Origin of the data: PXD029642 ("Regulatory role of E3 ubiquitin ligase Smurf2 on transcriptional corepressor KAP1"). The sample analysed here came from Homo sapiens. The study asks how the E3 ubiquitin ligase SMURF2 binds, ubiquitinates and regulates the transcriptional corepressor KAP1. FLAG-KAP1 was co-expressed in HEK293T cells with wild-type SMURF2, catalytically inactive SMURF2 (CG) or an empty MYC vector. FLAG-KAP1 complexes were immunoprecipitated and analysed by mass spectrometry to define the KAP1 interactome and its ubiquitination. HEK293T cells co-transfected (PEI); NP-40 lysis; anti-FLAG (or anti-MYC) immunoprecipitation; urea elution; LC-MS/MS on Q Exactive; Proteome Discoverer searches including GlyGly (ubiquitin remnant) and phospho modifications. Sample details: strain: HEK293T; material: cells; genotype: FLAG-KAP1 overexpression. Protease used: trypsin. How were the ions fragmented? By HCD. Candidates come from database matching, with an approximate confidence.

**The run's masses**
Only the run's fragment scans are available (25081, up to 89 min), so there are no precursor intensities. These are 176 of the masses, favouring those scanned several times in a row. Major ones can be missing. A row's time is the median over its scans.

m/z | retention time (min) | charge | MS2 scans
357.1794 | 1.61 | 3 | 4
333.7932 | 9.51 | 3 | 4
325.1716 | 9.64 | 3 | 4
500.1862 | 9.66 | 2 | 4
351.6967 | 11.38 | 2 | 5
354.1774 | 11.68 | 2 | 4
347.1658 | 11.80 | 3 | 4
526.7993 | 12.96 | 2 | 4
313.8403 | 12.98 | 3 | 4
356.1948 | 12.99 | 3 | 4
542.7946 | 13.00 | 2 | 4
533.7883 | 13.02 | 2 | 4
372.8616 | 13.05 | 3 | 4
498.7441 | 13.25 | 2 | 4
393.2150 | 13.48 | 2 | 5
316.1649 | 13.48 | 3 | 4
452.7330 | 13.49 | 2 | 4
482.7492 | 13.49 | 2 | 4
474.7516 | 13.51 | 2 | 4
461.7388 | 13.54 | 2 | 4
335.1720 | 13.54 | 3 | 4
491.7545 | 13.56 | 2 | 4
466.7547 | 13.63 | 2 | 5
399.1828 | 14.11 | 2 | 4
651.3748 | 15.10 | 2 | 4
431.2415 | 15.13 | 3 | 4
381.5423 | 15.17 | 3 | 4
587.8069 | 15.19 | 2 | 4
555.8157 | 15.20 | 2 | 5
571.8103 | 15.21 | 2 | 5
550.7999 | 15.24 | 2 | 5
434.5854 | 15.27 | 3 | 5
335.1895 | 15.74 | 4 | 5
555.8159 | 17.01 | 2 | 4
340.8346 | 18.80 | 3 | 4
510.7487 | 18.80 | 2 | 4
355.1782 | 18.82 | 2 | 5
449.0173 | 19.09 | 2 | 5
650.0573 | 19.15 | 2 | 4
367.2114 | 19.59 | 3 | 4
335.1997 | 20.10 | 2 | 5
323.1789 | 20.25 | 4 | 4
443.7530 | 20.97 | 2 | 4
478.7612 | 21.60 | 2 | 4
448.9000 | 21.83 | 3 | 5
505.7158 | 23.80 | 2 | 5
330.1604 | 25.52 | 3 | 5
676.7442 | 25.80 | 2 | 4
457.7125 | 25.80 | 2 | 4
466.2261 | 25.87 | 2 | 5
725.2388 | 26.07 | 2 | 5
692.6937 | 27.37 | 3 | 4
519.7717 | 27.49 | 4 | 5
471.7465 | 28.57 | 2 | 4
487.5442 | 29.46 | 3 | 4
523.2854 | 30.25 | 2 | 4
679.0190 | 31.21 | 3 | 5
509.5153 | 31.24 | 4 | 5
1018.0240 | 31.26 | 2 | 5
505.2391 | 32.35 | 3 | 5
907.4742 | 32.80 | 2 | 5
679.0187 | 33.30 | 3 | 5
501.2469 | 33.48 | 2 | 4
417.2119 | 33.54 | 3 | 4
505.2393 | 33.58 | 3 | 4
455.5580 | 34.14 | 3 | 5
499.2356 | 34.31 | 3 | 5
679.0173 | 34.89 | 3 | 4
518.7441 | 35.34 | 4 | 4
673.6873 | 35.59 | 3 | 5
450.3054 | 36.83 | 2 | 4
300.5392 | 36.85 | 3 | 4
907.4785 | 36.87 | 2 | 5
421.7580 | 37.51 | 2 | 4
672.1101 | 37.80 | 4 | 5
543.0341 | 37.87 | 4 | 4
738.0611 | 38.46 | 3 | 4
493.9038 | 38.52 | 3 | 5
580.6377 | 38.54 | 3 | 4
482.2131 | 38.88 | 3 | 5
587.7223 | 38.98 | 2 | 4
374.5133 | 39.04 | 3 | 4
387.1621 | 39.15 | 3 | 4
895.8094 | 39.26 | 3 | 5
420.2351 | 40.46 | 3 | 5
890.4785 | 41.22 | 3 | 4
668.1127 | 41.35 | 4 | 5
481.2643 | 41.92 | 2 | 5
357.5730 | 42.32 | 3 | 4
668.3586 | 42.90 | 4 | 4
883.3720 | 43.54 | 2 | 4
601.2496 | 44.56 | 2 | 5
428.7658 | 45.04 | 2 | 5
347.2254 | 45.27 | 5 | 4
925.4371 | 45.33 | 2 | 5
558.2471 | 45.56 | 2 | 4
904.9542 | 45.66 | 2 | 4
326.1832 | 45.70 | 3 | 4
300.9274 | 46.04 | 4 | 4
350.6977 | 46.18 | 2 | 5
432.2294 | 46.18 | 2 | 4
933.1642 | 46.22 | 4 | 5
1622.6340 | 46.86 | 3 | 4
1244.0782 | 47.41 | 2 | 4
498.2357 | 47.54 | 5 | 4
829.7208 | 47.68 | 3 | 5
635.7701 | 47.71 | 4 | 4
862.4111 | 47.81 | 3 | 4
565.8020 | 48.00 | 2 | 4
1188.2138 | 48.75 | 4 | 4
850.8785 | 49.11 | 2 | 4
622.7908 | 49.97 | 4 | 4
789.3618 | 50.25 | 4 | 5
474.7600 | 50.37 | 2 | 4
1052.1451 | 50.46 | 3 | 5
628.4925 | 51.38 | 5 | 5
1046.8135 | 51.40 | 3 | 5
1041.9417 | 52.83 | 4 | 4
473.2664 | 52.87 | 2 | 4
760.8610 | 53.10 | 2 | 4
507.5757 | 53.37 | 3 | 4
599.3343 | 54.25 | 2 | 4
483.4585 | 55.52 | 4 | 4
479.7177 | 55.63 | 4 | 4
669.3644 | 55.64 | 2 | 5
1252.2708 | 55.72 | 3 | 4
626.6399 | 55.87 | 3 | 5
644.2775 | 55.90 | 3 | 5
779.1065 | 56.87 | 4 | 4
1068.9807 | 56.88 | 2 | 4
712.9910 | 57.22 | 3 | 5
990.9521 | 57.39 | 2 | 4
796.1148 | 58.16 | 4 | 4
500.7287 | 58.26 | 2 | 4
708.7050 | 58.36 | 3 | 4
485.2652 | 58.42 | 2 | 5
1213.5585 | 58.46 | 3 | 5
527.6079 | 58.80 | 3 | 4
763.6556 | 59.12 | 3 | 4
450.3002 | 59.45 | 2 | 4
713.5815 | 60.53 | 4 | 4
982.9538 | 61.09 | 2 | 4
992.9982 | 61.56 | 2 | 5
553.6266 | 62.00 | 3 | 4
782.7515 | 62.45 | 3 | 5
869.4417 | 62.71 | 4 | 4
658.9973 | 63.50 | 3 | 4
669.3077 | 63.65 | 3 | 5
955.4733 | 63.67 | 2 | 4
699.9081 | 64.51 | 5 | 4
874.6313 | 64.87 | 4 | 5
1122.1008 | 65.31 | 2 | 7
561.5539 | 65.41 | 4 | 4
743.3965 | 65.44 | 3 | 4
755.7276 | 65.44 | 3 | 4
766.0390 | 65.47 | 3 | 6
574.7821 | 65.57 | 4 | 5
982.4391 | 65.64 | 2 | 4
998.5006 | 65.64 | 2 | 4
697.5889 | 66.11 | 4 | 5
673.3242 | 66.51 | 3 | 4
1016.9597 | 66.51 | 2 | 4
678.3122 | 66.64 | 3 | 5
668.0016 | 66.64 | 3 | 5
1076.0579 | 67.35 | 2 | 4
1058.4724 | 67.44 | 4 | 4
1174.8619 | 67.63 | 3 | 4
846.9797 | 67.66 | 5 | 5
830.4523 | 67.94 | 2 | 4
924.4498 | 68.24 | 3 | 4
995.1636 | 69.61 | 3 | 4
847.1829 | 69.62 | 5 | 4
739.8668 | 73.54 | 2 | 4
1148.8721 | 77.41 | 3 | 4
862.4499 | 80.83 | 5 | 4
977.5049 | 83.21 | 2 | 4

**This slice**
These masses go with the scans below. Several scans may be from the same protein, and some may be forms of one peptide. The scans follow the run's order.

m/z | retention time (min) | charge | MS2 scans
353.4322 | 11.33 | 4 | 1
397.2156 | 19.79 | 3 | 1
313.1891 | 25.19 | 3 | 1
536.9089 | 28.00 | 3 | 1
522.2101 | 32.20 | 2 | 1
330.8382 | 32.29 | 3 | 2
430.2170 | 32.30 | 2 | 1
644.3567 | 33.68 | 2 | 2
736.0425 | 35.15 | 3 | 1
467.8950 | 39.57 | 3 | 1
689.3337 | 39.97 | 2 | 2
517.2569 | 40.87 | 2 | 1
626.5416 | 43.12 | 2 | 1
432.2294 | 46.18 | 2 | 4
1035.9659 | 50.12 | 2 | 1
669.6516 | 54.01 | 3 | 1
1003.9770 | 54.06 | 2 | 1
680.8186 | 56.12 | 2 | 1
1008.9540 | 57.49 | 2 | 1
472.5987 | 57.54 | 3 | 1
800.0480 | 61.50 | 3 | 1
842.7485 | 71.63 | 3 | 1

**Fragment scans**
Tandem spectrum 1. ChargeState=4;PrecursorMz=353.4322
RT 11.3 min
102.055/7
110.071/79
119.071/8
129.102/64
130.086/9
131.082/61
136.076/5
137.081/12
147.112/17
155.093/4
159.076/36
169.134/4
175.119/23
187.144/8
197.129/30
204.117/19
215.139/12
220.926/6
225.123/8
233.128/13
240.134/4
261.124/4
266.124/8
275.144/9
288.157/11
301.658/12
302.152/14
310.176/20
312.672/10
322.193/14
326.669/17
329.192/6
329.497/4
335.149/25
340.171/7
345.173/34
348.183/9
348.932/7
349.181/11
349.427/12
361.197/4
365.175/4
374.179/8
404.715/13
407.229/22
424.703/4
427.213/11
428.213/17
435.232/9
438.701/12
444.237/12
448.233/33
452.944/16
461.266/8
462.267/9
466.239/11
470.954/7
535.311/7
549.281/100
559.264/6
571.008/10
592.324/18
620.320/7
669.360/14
Candidate: HQISHSGEKPYK, probability 0.99
Source protein: Zinc finger protein 302 (ZNF302, Q9NR11)
Labelled peaks: 147.112 y1; 310.176 y2; 407.229 y3; 204.117 y3(2+); 361.197 y6(2+); 404.715 y7(2+); 266.124 b2; 466.239 b4; 302.152 b5(2+); 374.179 b7(2+); 438.701 b8(2+); 129.102 y1-H2O; 130.086 y1-NH3; 448.233 b4-H2O; 365.175 b7-H2O(2+); 348.932 p-H2O(4+); 102.055 E immonium; 110.071 H immonium; 136.076 Y immonium; 349.181 p-H2O(4+) M+1

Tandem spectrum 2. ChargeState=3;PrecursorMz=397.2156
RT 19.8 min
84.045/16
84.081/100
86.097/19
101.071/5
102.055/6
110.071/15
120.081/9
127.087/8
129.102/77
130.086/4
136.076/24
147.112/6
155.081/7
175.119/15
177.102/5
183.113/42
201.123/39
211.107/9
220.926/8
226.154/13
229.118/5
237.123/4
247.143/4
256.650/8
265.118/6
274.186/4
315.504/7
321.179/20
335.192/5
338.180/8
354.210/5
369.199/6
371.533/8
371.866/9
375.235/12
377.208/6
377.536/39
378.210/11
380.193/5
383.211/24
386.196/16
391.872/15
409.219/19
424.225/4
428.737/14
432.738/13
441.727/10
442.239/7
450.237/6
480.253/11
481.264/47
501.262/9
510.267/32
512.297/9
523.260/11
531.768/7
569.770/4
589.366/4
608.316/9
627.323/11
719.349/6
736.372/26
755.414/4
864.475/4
Candidate: EVPKQQAAYR, probability 0.99
Source protein: Protein RCC2 (RCC2, Q9P258)
Labelled peaks: 175.119 y1; 338.180 y2; 409.219 y3; 480.253 y4; 608.316 y5; 736.372 y6; 864.475 y7; 432.738 y7(2+); 481.264 y8(2+); 321.179 y8(3+); 229.118 b2; 719.349 y6-NH3; 424.225 y7-NH3(2+); 211.107 b2-H2O; 102.055 a1; 201.123 a2; 84.045 E-H2O immonium; 84.081 K-NH3 immonium; 101.071 Q immonium; 136.076 Y immonium

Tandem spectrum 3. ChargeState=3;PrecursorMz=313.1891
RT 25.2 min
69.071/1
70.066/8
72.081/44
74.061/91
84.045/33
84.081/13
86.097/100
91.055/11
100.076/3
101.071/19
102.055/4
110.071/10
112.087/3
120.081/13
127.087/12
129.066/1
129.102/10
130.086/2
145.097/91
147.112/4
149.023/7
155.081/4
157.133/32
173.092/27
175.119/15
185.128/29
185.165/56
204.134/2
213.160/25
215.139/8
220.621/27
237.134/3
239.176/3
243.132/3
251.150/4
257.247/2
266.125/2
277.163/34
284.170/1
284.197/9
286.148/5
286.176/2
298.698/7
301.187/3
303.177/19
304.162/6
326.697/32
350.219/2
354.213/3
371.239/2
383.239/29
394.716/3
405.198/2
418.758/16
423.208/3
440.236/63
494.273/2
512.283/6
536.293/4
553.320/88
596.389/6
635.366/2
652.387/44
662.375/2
Candidate: TALVIHQR, probability 0.99
Source protein: Zinc finger protein 689 (ZNF689, Q96CS4)
Labelled peaks: 175.119 y1; 303.177 y2; 440.236 y3; 220.621 y3(2+); 553.320 y4; 277.163 y4(2+); 652.387 y5; 326.697 y5(2+); 383.239 y6(2+); 418.758 y7(2+); 173.092 b2; 286.176 b3; 286.148 y2-NH3; 423.208 y3-NH3; 536.293 y4-NH3; 635.366 y5-NH3; 155.081 b2-H2O; 74.061 a1; 145.097 a2; 157.133 int AL-CO; 185.128 int AL; 185.165 int LV-CO; 213.160 int LV; 251.150 int IH; 266.125 int HQ; 284.197 int ALV; 350.219 int VIH; 72.081 V immonium; 84.045 Q-NH3 immonium; 86.097 L/I immonium; 101.071 Q immonium; 110.071 H immonium; 112.087 R-NH3 immonium

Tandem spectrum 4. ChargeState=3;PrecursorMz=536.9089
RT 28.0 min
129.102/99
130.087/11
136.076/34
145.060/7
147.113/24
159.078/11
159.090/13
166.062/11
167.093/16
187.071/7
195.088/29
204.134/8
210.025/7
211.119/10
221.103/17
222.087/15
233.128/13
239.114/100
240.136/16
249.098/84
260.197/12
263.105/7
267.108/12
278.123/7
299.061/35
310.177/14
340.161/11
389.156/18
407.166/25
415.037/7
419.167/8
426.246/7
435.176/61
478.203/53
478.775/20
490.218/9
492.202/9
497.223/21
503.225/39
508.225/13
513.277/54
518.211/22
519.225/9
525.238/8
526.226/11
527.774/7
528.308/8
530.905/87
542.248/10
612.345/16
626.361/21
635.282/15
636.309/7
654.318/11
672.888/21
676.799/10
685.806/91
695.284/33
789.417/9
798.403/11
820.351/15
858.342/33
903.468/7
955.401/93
Candidate: THTGEKPYVCGECGK, probability 0.99
Source protein: Zinc finger protein 615 (ZNF615, Q8N8J6)
Labelled peaks: 147.113 y1; 204.134 y2; 695.284 y7; 858.342 y8; 955.401 y9; 478.203 y9(2+); 542.248 y10(2+); 635.282 y12(2+); 685.806 y13(2+); 503.225 y14(3+); 239.114 b2; 340.161 b3; 526.226 b5; 654.318 b6; 129.102 y1-H2O; 130.087 y1-NH3; 676.799 y13-H2O(2+); 221.103 b2-H2O; 636.309 b6-H2O; 211.119 a2; 530.905 p-H2O(3+); 159.078 int TG; 187.071 int GE; 136.076 Y immonium

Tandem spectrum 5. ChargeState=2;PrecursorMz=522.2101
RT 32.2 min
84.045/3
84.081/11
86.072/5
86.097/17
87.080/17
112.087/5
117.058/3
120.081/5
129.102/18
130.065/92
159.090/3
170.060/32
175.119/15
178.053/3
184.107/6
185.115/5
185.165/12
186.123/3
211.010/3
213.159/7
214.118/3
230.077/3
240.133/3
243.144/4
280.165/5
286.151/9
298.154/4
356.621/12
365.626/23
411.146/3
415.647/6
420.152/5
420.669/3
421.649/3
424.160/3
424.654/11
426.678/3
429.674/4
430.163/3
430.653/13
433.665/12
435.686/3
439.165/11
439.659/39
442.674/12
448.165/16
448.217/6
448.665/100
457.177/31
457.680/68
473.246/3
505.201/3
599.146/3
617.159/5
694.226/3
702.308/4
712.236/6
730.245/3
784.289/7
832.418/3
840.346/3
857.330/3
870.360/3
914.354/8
Candidate: WKIDGSER with an iron(III) ion in place of three protons (+52.911 Da) (unlocalised), probability 0.40; else something else, probability 0.60
Labelled peaks: 175.119 y1; 448.217 y4; 857.330 y7; 286.151 y2-H2O; 298.154 b2-NH3; 84.045 E-H2O immonium; 84.081 K-NH3 immonium; 86.097 L/I immonium; 112.087 R-NH3 immonium; 159.090 W immonium

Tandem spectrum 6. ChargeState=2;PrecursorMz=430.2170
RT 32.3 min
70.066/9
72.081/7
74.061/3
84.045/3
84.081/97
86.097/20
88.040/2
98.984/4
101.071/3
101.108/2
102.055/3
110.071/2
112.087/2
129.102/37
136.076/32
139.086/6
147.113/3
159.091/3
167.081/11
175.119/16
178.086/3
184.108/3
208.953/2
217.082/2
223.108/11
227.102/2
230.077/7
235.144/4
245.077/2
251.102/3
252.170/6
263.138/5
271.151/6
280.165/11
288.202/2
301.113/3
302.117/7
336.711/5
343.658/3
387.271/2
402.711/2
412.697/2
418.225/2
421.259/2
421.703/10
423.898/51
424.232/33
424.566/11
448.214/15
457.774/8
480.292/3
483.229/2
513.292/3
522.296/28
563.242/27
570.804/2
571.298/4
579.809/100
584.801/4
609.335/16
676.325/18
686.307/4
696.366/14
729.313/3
Candidate: YSSTFVR, probability 0.85; else something else, probability 0.15
Source protein: Zinc finger protein 548 (ZNF548, Q8NEK5)
Labelled peaks: 175.119 y1; 421.259 y3; 609.335 y5; 696.366 y6; 251.102 b2; 223.108 a2; 421.703 p-NH3(2+); 72.081 V immonium; 74.061 T immonium; 112.087 R-NH3 immonium; 136.076 Y immonium

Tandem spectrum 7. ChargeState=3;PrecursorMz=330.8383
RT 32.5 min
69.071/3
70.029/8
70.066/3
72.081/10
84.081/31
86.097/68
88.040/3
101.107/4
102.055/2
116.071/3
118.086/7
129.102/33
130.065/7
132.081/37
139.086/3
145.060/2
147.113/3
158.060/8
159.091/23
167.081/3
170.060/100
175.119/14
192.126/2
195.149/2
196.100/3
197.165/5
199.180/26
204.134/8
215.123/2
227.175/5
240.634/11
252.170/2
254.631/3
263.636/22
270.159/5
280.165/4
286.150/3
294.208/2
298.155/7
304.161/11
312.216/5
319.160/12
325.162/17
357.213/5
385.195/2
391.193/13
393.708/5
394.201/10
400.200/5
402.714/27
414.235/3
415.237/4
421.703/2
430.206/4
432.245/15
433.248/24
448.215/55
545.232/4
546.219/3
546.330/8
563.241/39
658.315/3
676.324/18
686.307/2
Candidate: WKIDGSER, probability 0.99
Labelled peaks: 175.119 y1; 304.161 y2; 391.193 y3; 196.100 y3(2+); 448.215 y4; 563.241 y5; 676.324 y6; 402.714 y7(2+); 286.150 y2-H2O; 430.206 y4-H2O; 545.232 y5-H2O; 546.219 y5-NH3; 658.315 y6-H2O; 393.708 y7-H2O(2+); 394.201 y7-NH3(2+); 298.155 b2-NH3; 263.636 b4-NH3(2+); 325.162 p-NH3(3+); 145.060 int GS; 357.213 int KID; 414.235 int KIDG; 84.081 K-NH3 immonium; 86.097 L/I immonium; 88.040 D immonium; 101.107 K immonium; 102.055 E immonium; 159.091 W immonium

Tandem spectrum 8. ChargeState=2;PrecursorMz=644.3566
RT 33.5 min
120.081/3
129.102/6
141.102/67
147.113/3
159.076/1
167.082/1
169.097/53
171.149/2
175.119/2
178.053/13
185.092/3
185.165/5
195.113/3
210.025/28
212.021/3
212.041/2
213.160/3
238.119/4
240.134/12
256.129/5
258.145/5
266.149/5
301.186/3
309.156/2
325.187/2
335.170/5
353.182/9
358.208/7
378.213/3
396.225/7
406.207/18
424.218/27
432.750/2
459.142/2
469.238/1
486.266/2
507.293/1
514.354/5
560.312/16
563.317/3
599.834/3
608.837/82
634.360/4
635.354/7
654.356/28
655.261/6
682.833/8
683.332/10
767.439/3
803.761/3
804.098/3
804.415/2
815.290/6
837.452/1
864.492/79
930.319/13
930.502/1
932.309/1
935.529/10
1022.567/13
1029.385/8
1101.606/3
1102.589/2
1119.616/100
Candidate: APPSAPLPAQGPGK, probability 0.99
Source protein: Zinc finger protein 689 (ZNF689, Q96CS4)
Labelled peaks: 147.113 y1; 301.186 y3; 358.208 y4; 486.266 y5; 654.356 y7; 767.439 y8; 864.492 y9; 432.750 y9(2+); 935.529 y10; 1022.567 y11; 1119.616 y12; 560.312 y12(2+); 608.837 y13(2+); 169.097 b2; 266.149 b3; 353.182 b4; 424.218 b5; 634.360 b7; 930.502 b10; 129.102 y1-H2O; 469.238 y5-NH3; 1101.606 y12-H2O; 1102.589 y12-NH3; 599.834 y13-H2O(2+); 335.170 b4-H2O; 406.207 b5-H2O; 141.102 a2; 325.187 a4; 396.225 a5; 635.354 p-H2O(2+); 159.076 int SA; 167.082 int PS-H2O; 185.092 int PS; 195.113 int PP; 238.119 int PSA-H2O; 256.129 int PSA; 507.293 int PLPAQ; 563.317 int PPSAPL

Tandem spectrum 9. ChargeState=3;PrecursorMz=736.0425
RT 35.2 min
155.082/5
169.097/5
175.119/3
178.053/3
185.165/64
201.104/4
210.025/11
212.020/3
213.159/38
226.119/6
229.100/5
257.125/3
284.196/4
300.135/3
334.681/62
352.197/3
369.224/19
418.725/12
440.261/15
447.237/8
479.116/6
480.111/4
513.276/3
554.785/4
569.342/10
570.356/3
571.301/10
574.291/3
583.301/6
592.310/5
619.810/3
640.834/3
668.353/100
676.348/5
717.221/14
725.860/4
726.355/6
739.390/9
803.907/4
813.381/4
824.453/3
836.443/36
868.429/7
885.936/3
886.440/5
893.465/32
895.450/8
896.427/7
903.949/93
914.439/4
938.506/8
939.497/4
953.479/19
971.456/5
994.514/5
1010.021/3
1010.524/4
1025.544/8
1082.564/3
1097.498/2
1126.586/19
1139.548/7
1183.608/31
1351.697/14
Candidate: no reliable match

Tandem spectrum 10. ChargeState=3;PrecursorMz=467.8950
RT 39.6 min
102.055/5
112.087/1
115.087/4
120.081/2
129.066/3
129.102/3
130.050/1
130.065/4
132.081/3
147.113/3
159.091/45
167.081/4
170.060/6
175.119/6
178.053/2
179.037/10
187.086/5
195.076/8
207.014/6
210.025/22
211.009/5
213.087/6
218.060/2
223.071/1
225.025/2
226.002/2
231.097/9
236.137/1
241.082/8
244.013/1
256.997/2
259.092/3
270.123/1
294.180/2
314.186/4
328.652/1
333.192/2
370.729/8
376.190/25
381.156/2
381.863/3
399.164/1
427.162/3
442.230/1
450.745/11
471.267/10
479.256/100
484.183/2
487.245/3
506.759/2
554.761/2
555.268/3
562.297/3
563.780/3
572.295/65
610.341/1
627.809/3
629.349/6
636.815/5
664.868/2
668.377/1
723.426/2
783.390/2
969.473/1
Candidate: EEWGC[Carbamidomethyl]LRPAQR, probability 0.99
Source protein: Zinc finger protein 689 (ZNF689, Q96CS4) (or a close relative)
Labelled peaks: 175.119 y1; 471.267 y4; 236.137 y4(2+); 314.186 y5(2+); 370.729 y6(2+); 450.745 y7(2+); 479.256 y8(2+); 572.295 y9(2+); 381.863 y9(3+); 636.815 y10(2+); 259.092 b2; 610.341 y5-NH3; 723.426 y6-NH3; 442.230 y7-NH3(2+); 563.780 y9-NH3(2+); 627.809 y10-H2O(2+); 241.082 b2-H2O; 427.162 b3-H2O; 484.183 b4-H2O; 102.055 a1; 231.097 a2; 218.060 int GC[Carbamidomethyl]; 487.245 int GC[Carbamidomethyl]LR; 112.087 R-NH3 immonium; 159.091 W immonium

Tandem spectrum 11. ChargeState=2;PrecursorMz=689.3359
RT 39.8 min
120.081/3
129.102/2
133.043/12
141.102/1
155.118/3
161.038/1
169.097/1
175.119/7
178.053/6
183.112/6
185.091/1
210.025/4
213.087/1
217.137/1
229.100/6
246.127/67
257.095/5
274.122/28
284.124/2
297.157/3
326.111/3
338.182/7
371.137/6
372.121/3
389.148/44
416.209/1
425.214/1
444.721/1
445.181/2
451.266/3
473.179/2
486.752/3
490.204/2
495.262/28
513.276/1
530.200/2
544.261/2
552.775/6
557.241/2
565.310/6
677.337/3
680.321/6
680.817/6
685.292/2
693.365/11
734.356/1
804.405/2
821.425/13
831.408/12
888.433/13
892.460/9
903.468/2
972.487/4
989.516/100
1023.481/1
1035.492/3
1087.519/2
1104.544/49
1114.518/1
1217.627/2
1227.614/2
Candidate: C[Carbamidomethyl]LDPAQQNLYR, probability 0.99
Source protein: Zinc finger protein 732 (ZNF732, B4DXR9) (or a close relative)
Labelled peaks: 175.119 y1; 338.182 y2; 451.266 y3; 565.310 y4; 693.365 y5; 821.425 y6; 892.460 y7; 989.516 y8; 495.262 y8(2+); 1104.544 y9; 552.775 y9(2+); 1217.627 y10; 274.122 b2; 389.148 b3; 557.241 b5; 685.292 b6; 804.405 y6-NH3; 972.487 y8-NH3; 486.752 y8-NH3(2+); 1087.519 y9-NH3; 544.261 y9-NH3(2+); 371.137 b3-H2O; 133.043 a1; 246.127 a2; 680.321 p-H2O(2+); 680.817 p-NH3(2+); 141.102 int PA-CO; 169.097 int PA; 185.091 int DP-CO; 213.087 int DP; 284.124 int DPA; 297.157 int PAQ; 425.214 int PAQQ
Probable co-eluting peptide: GGGGNFGPGPGSNFR, 2+, precursor 689.32. Ions: 490.204 b6; 677.337 y6; 734.356 y7; 831.408 y8; 888.433 y9

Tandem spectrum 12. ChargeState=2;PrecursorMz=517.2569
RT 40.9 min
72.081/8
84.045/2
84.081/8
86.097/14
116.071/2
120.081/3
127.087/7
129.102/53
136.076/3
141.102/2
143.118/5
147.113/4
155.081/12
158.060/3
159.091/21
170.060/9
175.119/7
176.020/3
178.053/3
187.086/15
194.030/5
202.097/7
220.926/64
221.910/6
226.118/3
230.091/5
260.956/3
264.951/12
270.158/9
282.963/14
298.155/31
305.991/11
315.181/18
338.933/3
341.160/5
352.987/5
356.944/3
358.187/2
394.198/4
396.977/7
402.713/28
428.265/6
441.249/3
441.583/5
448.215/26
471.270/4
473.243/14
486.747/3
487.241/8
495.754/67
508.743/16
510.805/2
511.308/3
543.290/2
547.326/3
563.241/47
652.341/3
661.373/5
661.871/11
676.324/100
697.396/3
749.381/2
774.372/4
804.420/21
Relative to scan 7, the neutral mass is about 43.01 Da heavier. Recurring here: that scan's y1, y4, y5, y6 and y7(2+).
Candidate: [Carbamyl]-WKIDGSER, probability 0.85; else something else, probability 0.15
Labelled peaks: 175.119 y1; 448.215 y4; 563.241 y5; 676.324 y6; 804.420 y7; 402.713 y7(2+); 230.091 b1; 358.187 b2; 471.270 b3; 394.198 y7-NH3(2+); 341.160 b2-NH3; 202.097 a1; 508.743 p-NH3(2+); 84.045 E-H2O immonium; 84.081 K-NH3 immonium; 86.097 L/I immonium; 159.091 W immonium

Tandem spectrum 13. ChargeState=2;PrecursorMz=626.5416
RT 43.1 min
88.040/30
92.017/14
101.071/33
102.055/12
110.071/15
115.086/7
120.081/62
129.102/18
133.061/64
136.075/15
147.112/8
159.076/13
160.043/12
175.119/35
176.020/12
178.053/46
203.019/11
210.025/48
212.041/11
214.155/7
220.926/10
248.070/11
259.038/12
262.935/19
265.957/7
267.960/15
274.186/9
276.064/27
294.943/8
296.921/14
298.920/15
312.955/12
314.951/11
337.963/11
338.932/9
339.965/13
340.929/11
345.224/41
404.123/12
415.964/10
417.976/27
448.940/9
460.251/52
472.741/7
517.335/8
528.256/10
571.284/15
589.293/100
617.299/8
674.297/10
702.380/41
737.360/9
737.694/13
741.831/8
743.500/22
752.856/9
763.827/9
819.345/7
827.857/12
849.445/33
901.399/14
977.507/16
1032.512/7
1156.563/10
Candidate: not identified

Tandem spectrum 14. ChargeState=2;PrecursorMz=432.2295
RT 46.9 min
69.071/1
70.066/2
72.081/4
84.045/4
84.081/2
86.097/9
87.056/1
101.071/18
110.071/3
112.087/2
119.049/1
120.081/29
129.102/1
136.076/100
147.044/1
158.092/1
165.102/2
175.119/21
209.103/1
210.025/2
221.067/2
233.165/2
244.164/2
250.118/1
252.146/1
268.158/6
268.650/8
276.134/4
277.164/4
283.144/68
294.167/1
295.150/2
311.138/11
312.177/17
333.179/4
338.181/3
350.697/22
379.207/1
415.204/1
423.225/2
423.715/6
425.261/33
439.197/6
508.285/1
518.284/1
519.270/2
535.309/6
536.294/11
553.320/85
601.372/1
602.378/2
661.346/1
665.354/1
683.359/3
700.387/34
Candidate: none found

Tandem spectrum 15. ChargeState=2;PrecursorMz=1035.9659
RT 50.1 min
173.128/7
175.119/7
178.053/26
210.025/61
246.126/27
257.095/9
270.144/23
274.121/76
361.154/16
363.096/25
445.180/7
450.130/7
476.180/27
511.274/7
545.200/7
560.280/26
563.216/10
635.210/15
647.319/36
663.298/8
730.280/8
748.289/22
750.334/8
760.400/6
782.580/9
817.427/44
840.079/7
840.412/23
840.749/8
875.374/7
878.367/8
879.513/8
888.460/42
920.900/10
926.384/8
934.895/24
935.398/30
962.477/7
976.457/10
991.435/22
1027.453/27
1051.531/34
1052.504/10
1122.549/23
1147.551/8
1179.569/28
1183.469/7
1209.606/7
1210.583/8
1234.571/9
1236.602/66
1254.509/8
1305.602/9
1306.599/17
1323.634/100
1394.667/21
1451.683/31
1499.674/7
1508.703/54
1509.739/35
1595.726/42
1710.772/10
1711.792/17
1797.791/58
Candidate: not identified

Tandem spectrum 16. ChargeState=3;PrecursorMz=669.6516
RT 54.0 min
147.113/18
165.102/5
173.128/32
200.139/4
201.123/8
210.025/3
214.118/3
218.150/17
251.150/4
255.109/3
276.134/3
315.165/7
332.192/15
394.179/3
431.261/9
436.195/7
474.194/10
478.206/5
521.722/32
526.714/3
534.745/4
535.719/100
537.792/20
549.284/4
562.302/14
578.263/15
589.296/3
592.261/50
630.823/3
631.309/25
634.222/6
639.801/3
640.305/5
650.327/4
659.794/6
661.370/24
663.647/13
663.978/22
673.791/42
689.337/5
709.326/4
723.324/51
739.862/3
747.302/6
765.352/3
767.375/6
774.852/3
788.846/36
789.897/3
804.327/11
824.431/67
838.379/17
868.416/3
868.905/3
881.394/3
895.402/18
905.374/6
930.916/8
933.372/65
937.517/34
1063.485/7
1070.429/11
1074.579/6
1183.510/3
Candidate: DRSDC[Carbamidomethyl]LGEHLYVMVNAK, probability 0.99
Source protein: Methylosome subunit pICln (CLNS1A, P54105)
Labelled peaks: 147.113 y1; 218.150 y2; 332.192 y3; 431.261 y4; 562.302 y5; 661.370 y6; 824.431 y7; 937.517 y8; 1074.579 y9; 537.792 y9(2+); 630.823 y11(2+); 767.375 y13(2+); 868.416 y15(2+); 631.309 y16(3+); 474.194 b4; 634.222 b5; 747.302 b6; 804.327 b7; 933.372 b8; 1070.429 b9; 535.719 b9(2+); 1183.510 b10; 592.261 b10(2+); 673.791 b11(2+); 723.324 b12(2+); 788.846 b13(2+); 838.379 b14(2+); 895.402 b15(2+); 930.916 b16(2+); 200.139 y2-H2O; 201.123 y2-NH3; 315.165 y3-NH3; 255.109 b2-NH3; 526.714 b9-H2O(2+); 905.374 a8; 663.647 p-H2O(3+); 663.978 p-NH3(3+); 214.118 int VN; 251.150 int HL; 394.179 int YVM

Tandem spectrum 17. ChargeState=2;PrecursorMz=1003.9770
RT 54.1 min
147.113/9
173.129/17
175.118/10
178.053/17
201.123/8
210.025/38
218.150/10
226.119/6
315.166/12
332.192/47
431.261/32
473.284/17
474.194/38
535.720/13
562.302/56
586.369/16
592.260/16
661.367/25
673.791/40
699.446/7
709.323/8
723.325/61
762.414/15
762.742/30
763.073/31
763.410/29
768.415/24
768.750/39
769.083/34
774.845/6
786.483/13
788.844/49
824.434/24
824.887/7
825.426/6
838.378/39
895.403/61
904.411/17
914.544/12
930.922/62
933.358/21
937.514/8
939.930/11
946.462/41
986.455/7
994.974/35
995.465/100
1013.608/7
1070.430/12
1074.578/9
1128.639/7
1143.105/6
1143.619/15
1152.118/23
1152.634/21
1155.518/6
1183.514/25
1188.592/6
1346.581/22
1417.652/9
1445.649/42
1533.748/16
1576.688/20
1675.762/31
The same neutral mass as scan 16, in a different charge state and at about the same time. Recurring here: scan 16's y2, y3, y4, y5, y6, y7, y8 and y9.
Candidate: DRSDC[Carbamidomethyl]LGEHLYVMVNAK, probability 0.99
Source protein: Methylosome subunit pICln (CLNS1A, P54105)
Labelled peaks: 147.113 y1; 218.150 y2; 332.192 y3; 431.261 y4; 562.302 y5; 661.367 y6; 824.434 y7; 937.514 y8; 1074.578 y9; 1533.748 y13; 824.887 y14(2+); 946.462 y16(2+); 474.194 b4; 1070.430 b9; 535.720 b9(2+); 1183.514 b10; 592.260 b10(2+); 1346.581 b11; 673.791 b11(2+); 1445.649 b12; 723.325 b12(2+); 1576.688 b13; 788.844 b13(2+); 1675.762 b14; 838.378 b14(2+); 895.403 b15(2+); 930.922 b16(2+); 201.123 y2-NH3; 315.166 y3-NH3; 1155.518 a10; 1417.652 a12; 994.974 p-H2O(2+); 995.465 p-NH3(2+)

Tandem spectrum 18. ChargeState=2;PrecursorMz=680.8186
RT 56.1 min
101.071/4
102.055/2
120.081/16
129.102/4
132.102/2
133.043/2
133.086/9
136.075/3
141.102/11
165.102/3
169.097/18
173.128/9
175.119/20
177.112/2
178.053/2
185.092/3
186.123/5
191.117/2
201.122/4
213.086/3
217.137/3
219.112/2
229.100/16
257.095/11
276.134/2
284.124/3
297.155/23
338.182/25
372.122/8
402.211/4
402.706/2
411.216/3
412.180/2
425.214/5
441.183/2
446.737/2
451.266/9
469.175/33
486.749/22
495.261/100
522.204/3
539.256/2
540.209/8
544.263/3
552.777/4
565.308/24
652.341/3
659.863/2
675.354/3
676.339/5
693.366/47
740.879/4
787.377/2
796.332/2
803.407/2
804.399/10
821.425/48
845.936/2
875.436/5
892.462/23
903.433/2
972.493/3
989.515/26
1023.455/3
Compared with scan 11, the neutral mass is about 17.03 Da lighter. Shared peaks include scan 11's y3, y4, y5, y6, y7, y8, y8(2+) and y9(2+). Moved by the same mass: scan 11's b2 to 257.095, b3 to 372.122, b5 to 540.209.
Candidate: C[Pyro-carbamidomethyl]LDPAQQNLYR, probability 0.75; else something else, probability 0.25
Source protein: Zinc finger protein 732 (ZNF732, B4DXR9) (or a close relative), if the peptide is right
Labelled peaks: 175.119 y1; 338.182 y2; 451.266 y3; 565.308 y4; 693.366 y5; 821.425 y6; 411.216 y6(2+); 892.462 y7; 446.737 y7(2+); 989.515 y8; 495.261 y8(2+); 552.777 y9(2+); 257.095 b2; 372.122 b3; 469.175 b4; 540.209 b5; 796.332 b7; 1023.455 b9; 676.339 y5-NH3; 804.399 y6-NH3; 402.706 y6-NH3(2+); 875.436 y7-NH3; 972.493 y8-NH3; 486.749 y8-NH3(2+); 544.263 y9-NH3(2+); 522.204 b5-H2O; 229.100 a2; 441.183 a4; 141.102 int PA-CO; 169.097 int PA; 185.092 int DP-CO; 213.086 int DP; 284.124 int DPA; 297.155 int PAQ; 412.180 int DPAQ; 425.214 int PAQQ; 539.256 int PAQQN; 652.341 int PAQQNL; 101.071 Q immonium; 136.075 Y immonium

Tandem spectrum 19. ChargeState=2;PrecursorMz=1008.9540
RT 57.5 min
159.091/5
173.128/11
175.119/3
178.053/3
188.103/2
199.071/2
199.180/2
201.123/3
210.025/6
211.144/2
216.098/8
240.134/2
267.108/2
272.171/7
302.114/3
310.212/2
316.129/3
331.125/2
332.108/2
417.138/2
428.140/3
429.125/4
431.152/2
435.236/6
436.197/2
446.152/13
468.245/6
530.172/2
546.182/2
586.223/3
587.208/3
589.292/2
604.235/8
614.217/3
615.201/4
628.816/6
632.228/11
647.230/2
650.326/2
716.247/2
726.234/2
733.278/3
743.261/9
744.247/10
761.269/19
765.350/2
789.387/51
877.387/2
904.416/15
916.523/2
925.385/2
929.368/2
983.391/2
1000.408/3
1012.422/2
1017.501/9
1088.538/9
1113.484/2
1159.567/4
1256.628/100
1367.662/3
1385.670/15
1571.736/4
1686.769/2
Candidate: NTDDWEPAALDPQEYPR, probability 0.99
Source protein: Zinc finger protein 689 (ZNF689, Q96CS4)
Labelled peaks: 175.119 y1; 272.171 y2; 435.236 y3; 789.387 y6; 904.416 y7; 1017.501 y8; 1088.538 y9; 1159.567 y10; 1256.628 y11; 628.816 y11(2+); 1385.670 y12; 1571.736 y13; 1686.769 y14; 216.098 b2; 331.125 b3; 446.152 b4; 632.228 b5; 761.269 b6; 929.368 b8; 1000.408 b9; 1113.484 b10; 1367.662 y12-H2O; 199.071 b2-NH3; 428.140 b4-H2O; 429.125 b4-NH3; 614.217 b5-H2O; 615.201 b5-NH3; 743.261 b6-H2O; 744.247 b6-NH3; 188.103 a2; 604.235 a5; 733.278 a6; 240.134 int PAA; 302.114 int DW; 316.129 int WE; 332.108 int TDD; 417.138 int DDW; 468.245 int PAALD; 546.182 int DDWE; 159.091 W immonium

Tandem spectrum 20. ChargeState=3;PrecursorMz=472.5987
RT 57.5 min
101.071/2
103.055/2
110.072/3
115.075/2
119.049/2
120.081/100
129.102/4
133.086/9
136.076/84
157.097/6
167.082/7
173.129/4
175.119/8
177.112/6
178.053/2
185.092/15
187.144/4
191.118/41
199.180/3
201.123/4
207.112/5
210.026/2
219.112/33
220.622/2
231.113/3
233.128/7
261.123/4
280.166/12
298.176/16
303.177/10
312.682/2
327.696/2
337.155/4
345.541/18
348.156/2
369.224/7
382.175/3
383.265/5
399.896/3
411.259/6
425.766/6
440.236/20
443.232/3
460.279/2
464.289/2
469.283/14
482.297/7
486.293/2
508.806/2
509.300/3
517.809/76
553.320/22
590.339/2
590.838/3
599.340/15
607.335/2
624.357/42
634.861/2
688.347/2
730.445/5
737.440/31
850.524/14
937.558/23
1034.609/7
Candidate: FAYPSLLAIHQR, probability 0.99
Source protein: Zinc finger protein 689 (ZNF689, Q96CS4)
Labelled peaks: 175.119 y1; 303.177 y2; 440.236 y3; 220.622 y3(2+); 553.320 y4; 624.357 y5; 312.682 y5(2+); 737.440 y6; 369.224 y6(2+); 850.524 y7; 425.766 y7(2+); 937.558 y8; 469.283 y8(2+); 1034.609 y9; 517.809 y9(2+); 345.541 y9(3+); 599.340 y10(2+); 399.896 y10(3+); 634.861 y11(2+); 219.112 b2; 382.175 b3; 607.335 y5-NH3; 460.279 y8-H2O(2+); 508.806 y9-H2O(2+); 509.300 y9-NH3(2+); 590.339 y10-H2O(2+); 191.118 a2; 157.097 int PS-CO; 167.082 int PS-H2O; 173.129 int SL-CO; 185.092 int PS; 201.123 int SL; 233.128 int YP-CO; 261.123 int YP; 280.166 int PSL-H2O; 298.176 int PSL; 348.156 int YPS; 411.259 int PSLL; 482.297 int PSLLA; 101.071 Q immonium; 110.072 H immonium; 120.081 F immonium; 136.076 Y immonium; 590.838 y10-H2O(2+) M+1

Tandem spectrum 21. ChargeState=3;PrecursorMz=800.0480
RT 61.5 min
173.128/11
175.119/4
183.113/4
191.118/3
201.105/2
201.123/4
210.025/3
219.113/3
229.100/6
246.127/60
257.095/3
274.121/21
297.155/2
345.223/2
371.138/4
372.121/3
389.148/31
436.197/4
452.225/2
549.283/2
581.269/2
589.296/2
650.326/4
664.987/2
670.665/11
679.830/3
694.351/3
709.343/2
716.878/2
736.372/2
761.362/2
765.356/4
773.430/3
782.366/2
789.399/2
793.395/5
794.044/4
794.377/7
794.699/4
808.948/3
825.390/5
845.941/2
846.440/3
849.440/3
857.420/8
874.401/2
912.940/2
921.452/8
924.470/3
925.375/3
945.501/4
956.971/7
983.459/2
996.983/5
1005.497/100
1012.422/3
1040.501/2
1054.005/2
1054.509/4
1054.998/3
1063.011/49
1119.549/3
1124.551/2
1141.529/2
Against scan 11, this peptide measures about 1020.46 Da heavier. Recurring here: scan 11's b2, b3 and y1. Moved by the same mass, divided by the ion's charge: scan 11's y8(2+) to 1005.497 (y16(2+) here), y9(2+) to 1063.011 (y17(2+) here).
Candidate: C[Carbamidomethyl]LDPAQQNLYRDVMLENYR, probability 0.99
Source protein: Zinc finger protein 732 (ZNF732, B4DXR9) (or a close relative)
Labelled peaks: 175.119 y1; 452.225 y3; 581.269 y4; 694.351 y5; 825.390 y6; 924.470 y7; 679.830 y10(2+); 736.372 y11(2+); 793.395 y12(2+); 857.420 y13(2+); 921.452 y14(2+); 956.971 y15(2+); 1005.497 y16(2+); 670.665 y16(3+); 1063.011 y17(2+); 1119.549 y18(2+); 274.121 b2; 389.148 b3; 589.296 y9-H2O(2+); 912.940 y14-NH3(2+); 996.983 y16-NH3(2+); 1054.005 y17-H2O(2+); 371.138 b3-H2O; 246.127 a2; 794.044 p-H2O(3+); 794.377 p-NH3(3+); 297.155 int PAQ

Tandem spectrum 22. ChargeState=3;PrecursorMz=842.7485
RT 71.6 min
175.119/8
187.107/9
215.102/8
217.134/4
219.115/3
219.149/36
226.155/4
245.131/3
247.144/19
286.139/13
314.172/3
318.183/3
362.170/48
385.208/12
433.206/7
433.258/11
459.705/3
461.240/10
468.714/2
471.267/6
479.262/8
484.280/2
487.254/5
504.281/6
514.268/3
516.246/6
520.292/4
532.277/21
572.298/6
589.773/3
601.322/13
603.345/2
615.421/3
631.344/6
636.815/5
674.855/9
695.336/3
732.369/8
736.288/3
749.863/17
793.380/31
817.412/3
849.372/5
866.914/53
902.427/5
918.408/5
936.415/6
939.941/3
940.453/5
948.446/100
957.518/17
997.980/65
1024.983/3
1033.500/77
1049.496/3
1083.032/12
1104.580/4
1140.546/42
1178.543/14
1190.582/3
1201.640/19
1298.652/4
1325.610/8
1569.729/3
Compared with scan 10, the neutral mass is about 1124.56 Da heavier. Recurring here: that scan's y1, y4, y9(2+) and y10(2+).
Candidate: FVDVAVYFSPEEWGC[Carbamidomethyl]LRPAQR, probability 0.99
Source protein: Zinc finger protein 689 (ZNF689, Q96CS4)
Labelled peaks: 175.119 y1; 471.267 y4; 572.298 y9(2+); 636.815 y10(2+); 749.863 y12(2+); 793.380 y13(2+); 866.914 y14(2+); 948.446 y15(2+); 997.980 y16(2+); 1033.500 y17(2+); 1083.032 y18(2+); 1140.546 y19(2+); 247.144 b2; 362.170 b3; 461.240 b4; 532.277 b5; 631.344 b6; 1569.729 b13; 939.941 y15-NH3(2+); 1024.983 y17-NH3(2+); 514.268 b5-H2O; 219.149 a2; 504.281 a5; 187.107 int VD-CO; 215.102 int VD; 286.139 int DVA; 314.172 int VDV; 385.208 int VDVA

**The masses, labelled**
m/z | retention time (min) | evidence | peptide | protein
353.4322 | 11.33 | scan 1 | HQISHSGEKPYK | ZNF302
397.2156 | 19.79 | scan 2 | EVPKQQAAYR | RCC2
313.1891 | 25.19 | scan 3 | TALVIHQR | ZNF689
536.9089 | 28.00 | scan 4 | THTGEKPYVCGECGK | ZNF615
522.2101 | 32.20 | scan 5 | WKIDGSER, carrying an iron(III) ion in place of three protons (+52.911 Da) at an undetermined site (only a guess) | -
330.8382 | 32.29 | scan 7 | WKIDGSER | -
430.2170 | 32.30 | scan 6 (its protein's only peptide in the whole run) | YSSTFVR | ZNF548 (rests on one peptide)
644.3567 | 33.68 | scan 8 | APPSAPLPAQGPGK | ZNF689
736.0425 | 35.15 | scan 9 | unlabelled | -
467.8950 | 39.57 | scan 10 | EEWGC[Carbamidomethyl]LRPAQR | ZNF689 (or a close relative)
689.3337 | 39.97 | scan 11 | C[Carbamidomethyl]LDPAQQNLYR | ZNF732 (or a close relative)
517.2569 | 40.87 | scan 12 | [Carbamyl]-WKIDGSER | -
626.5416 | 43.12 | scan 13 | unlabelled | -
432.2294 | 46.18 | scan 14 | unlabelled | -
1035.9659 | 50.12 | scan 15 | unlabelled | -
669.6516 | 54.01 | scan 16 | DRSDC[Carbamidomethyl]LGEHLYVMVNAK | CLNS1A
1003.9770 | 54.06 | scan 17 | DRSDC[Carbamidomethyl]LGEHLYVMVNAK | CLNS1A
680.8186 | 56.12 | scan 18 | C[Pyro-carbamidomethyl]LDPAQQNLYR (uncertain) | ZNF732 (or a close relative), if the peptide is right
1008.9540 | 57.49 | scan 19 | NTDDWEPAALDPQEYPR | ZNF689
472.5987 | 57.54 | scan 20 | FAYPSLLAIHQR | ZNF689
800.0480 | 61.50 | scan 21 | C[Carbamidomethyl]LDPAQQNLYRDVMLENYR | ZNF732 (or a close relative)
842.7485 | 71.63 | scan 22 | FVDVAVYFSPEEWGC[Carbamidomethyl]LRPAQR | ZNF689

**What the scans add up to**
- Scans 3, 8, 10, 19, 20 and 22: 6 peptides of Zinc finger protein 689 (ZNF689, Q96CS4). These scans cover residues 2-15, 31-51, 84-100, 270-281 and 302-309 of its 500 residues. 1 of the peptides could also come from a close relative.
- Scans 11 and 21: 2 peptides of Zinc finger protein 732 (ZNF732, B4DXR9). These scans cover residues 20-38 of its 585 residues. Each could also come from a close relative. Scan 18 may belong here too.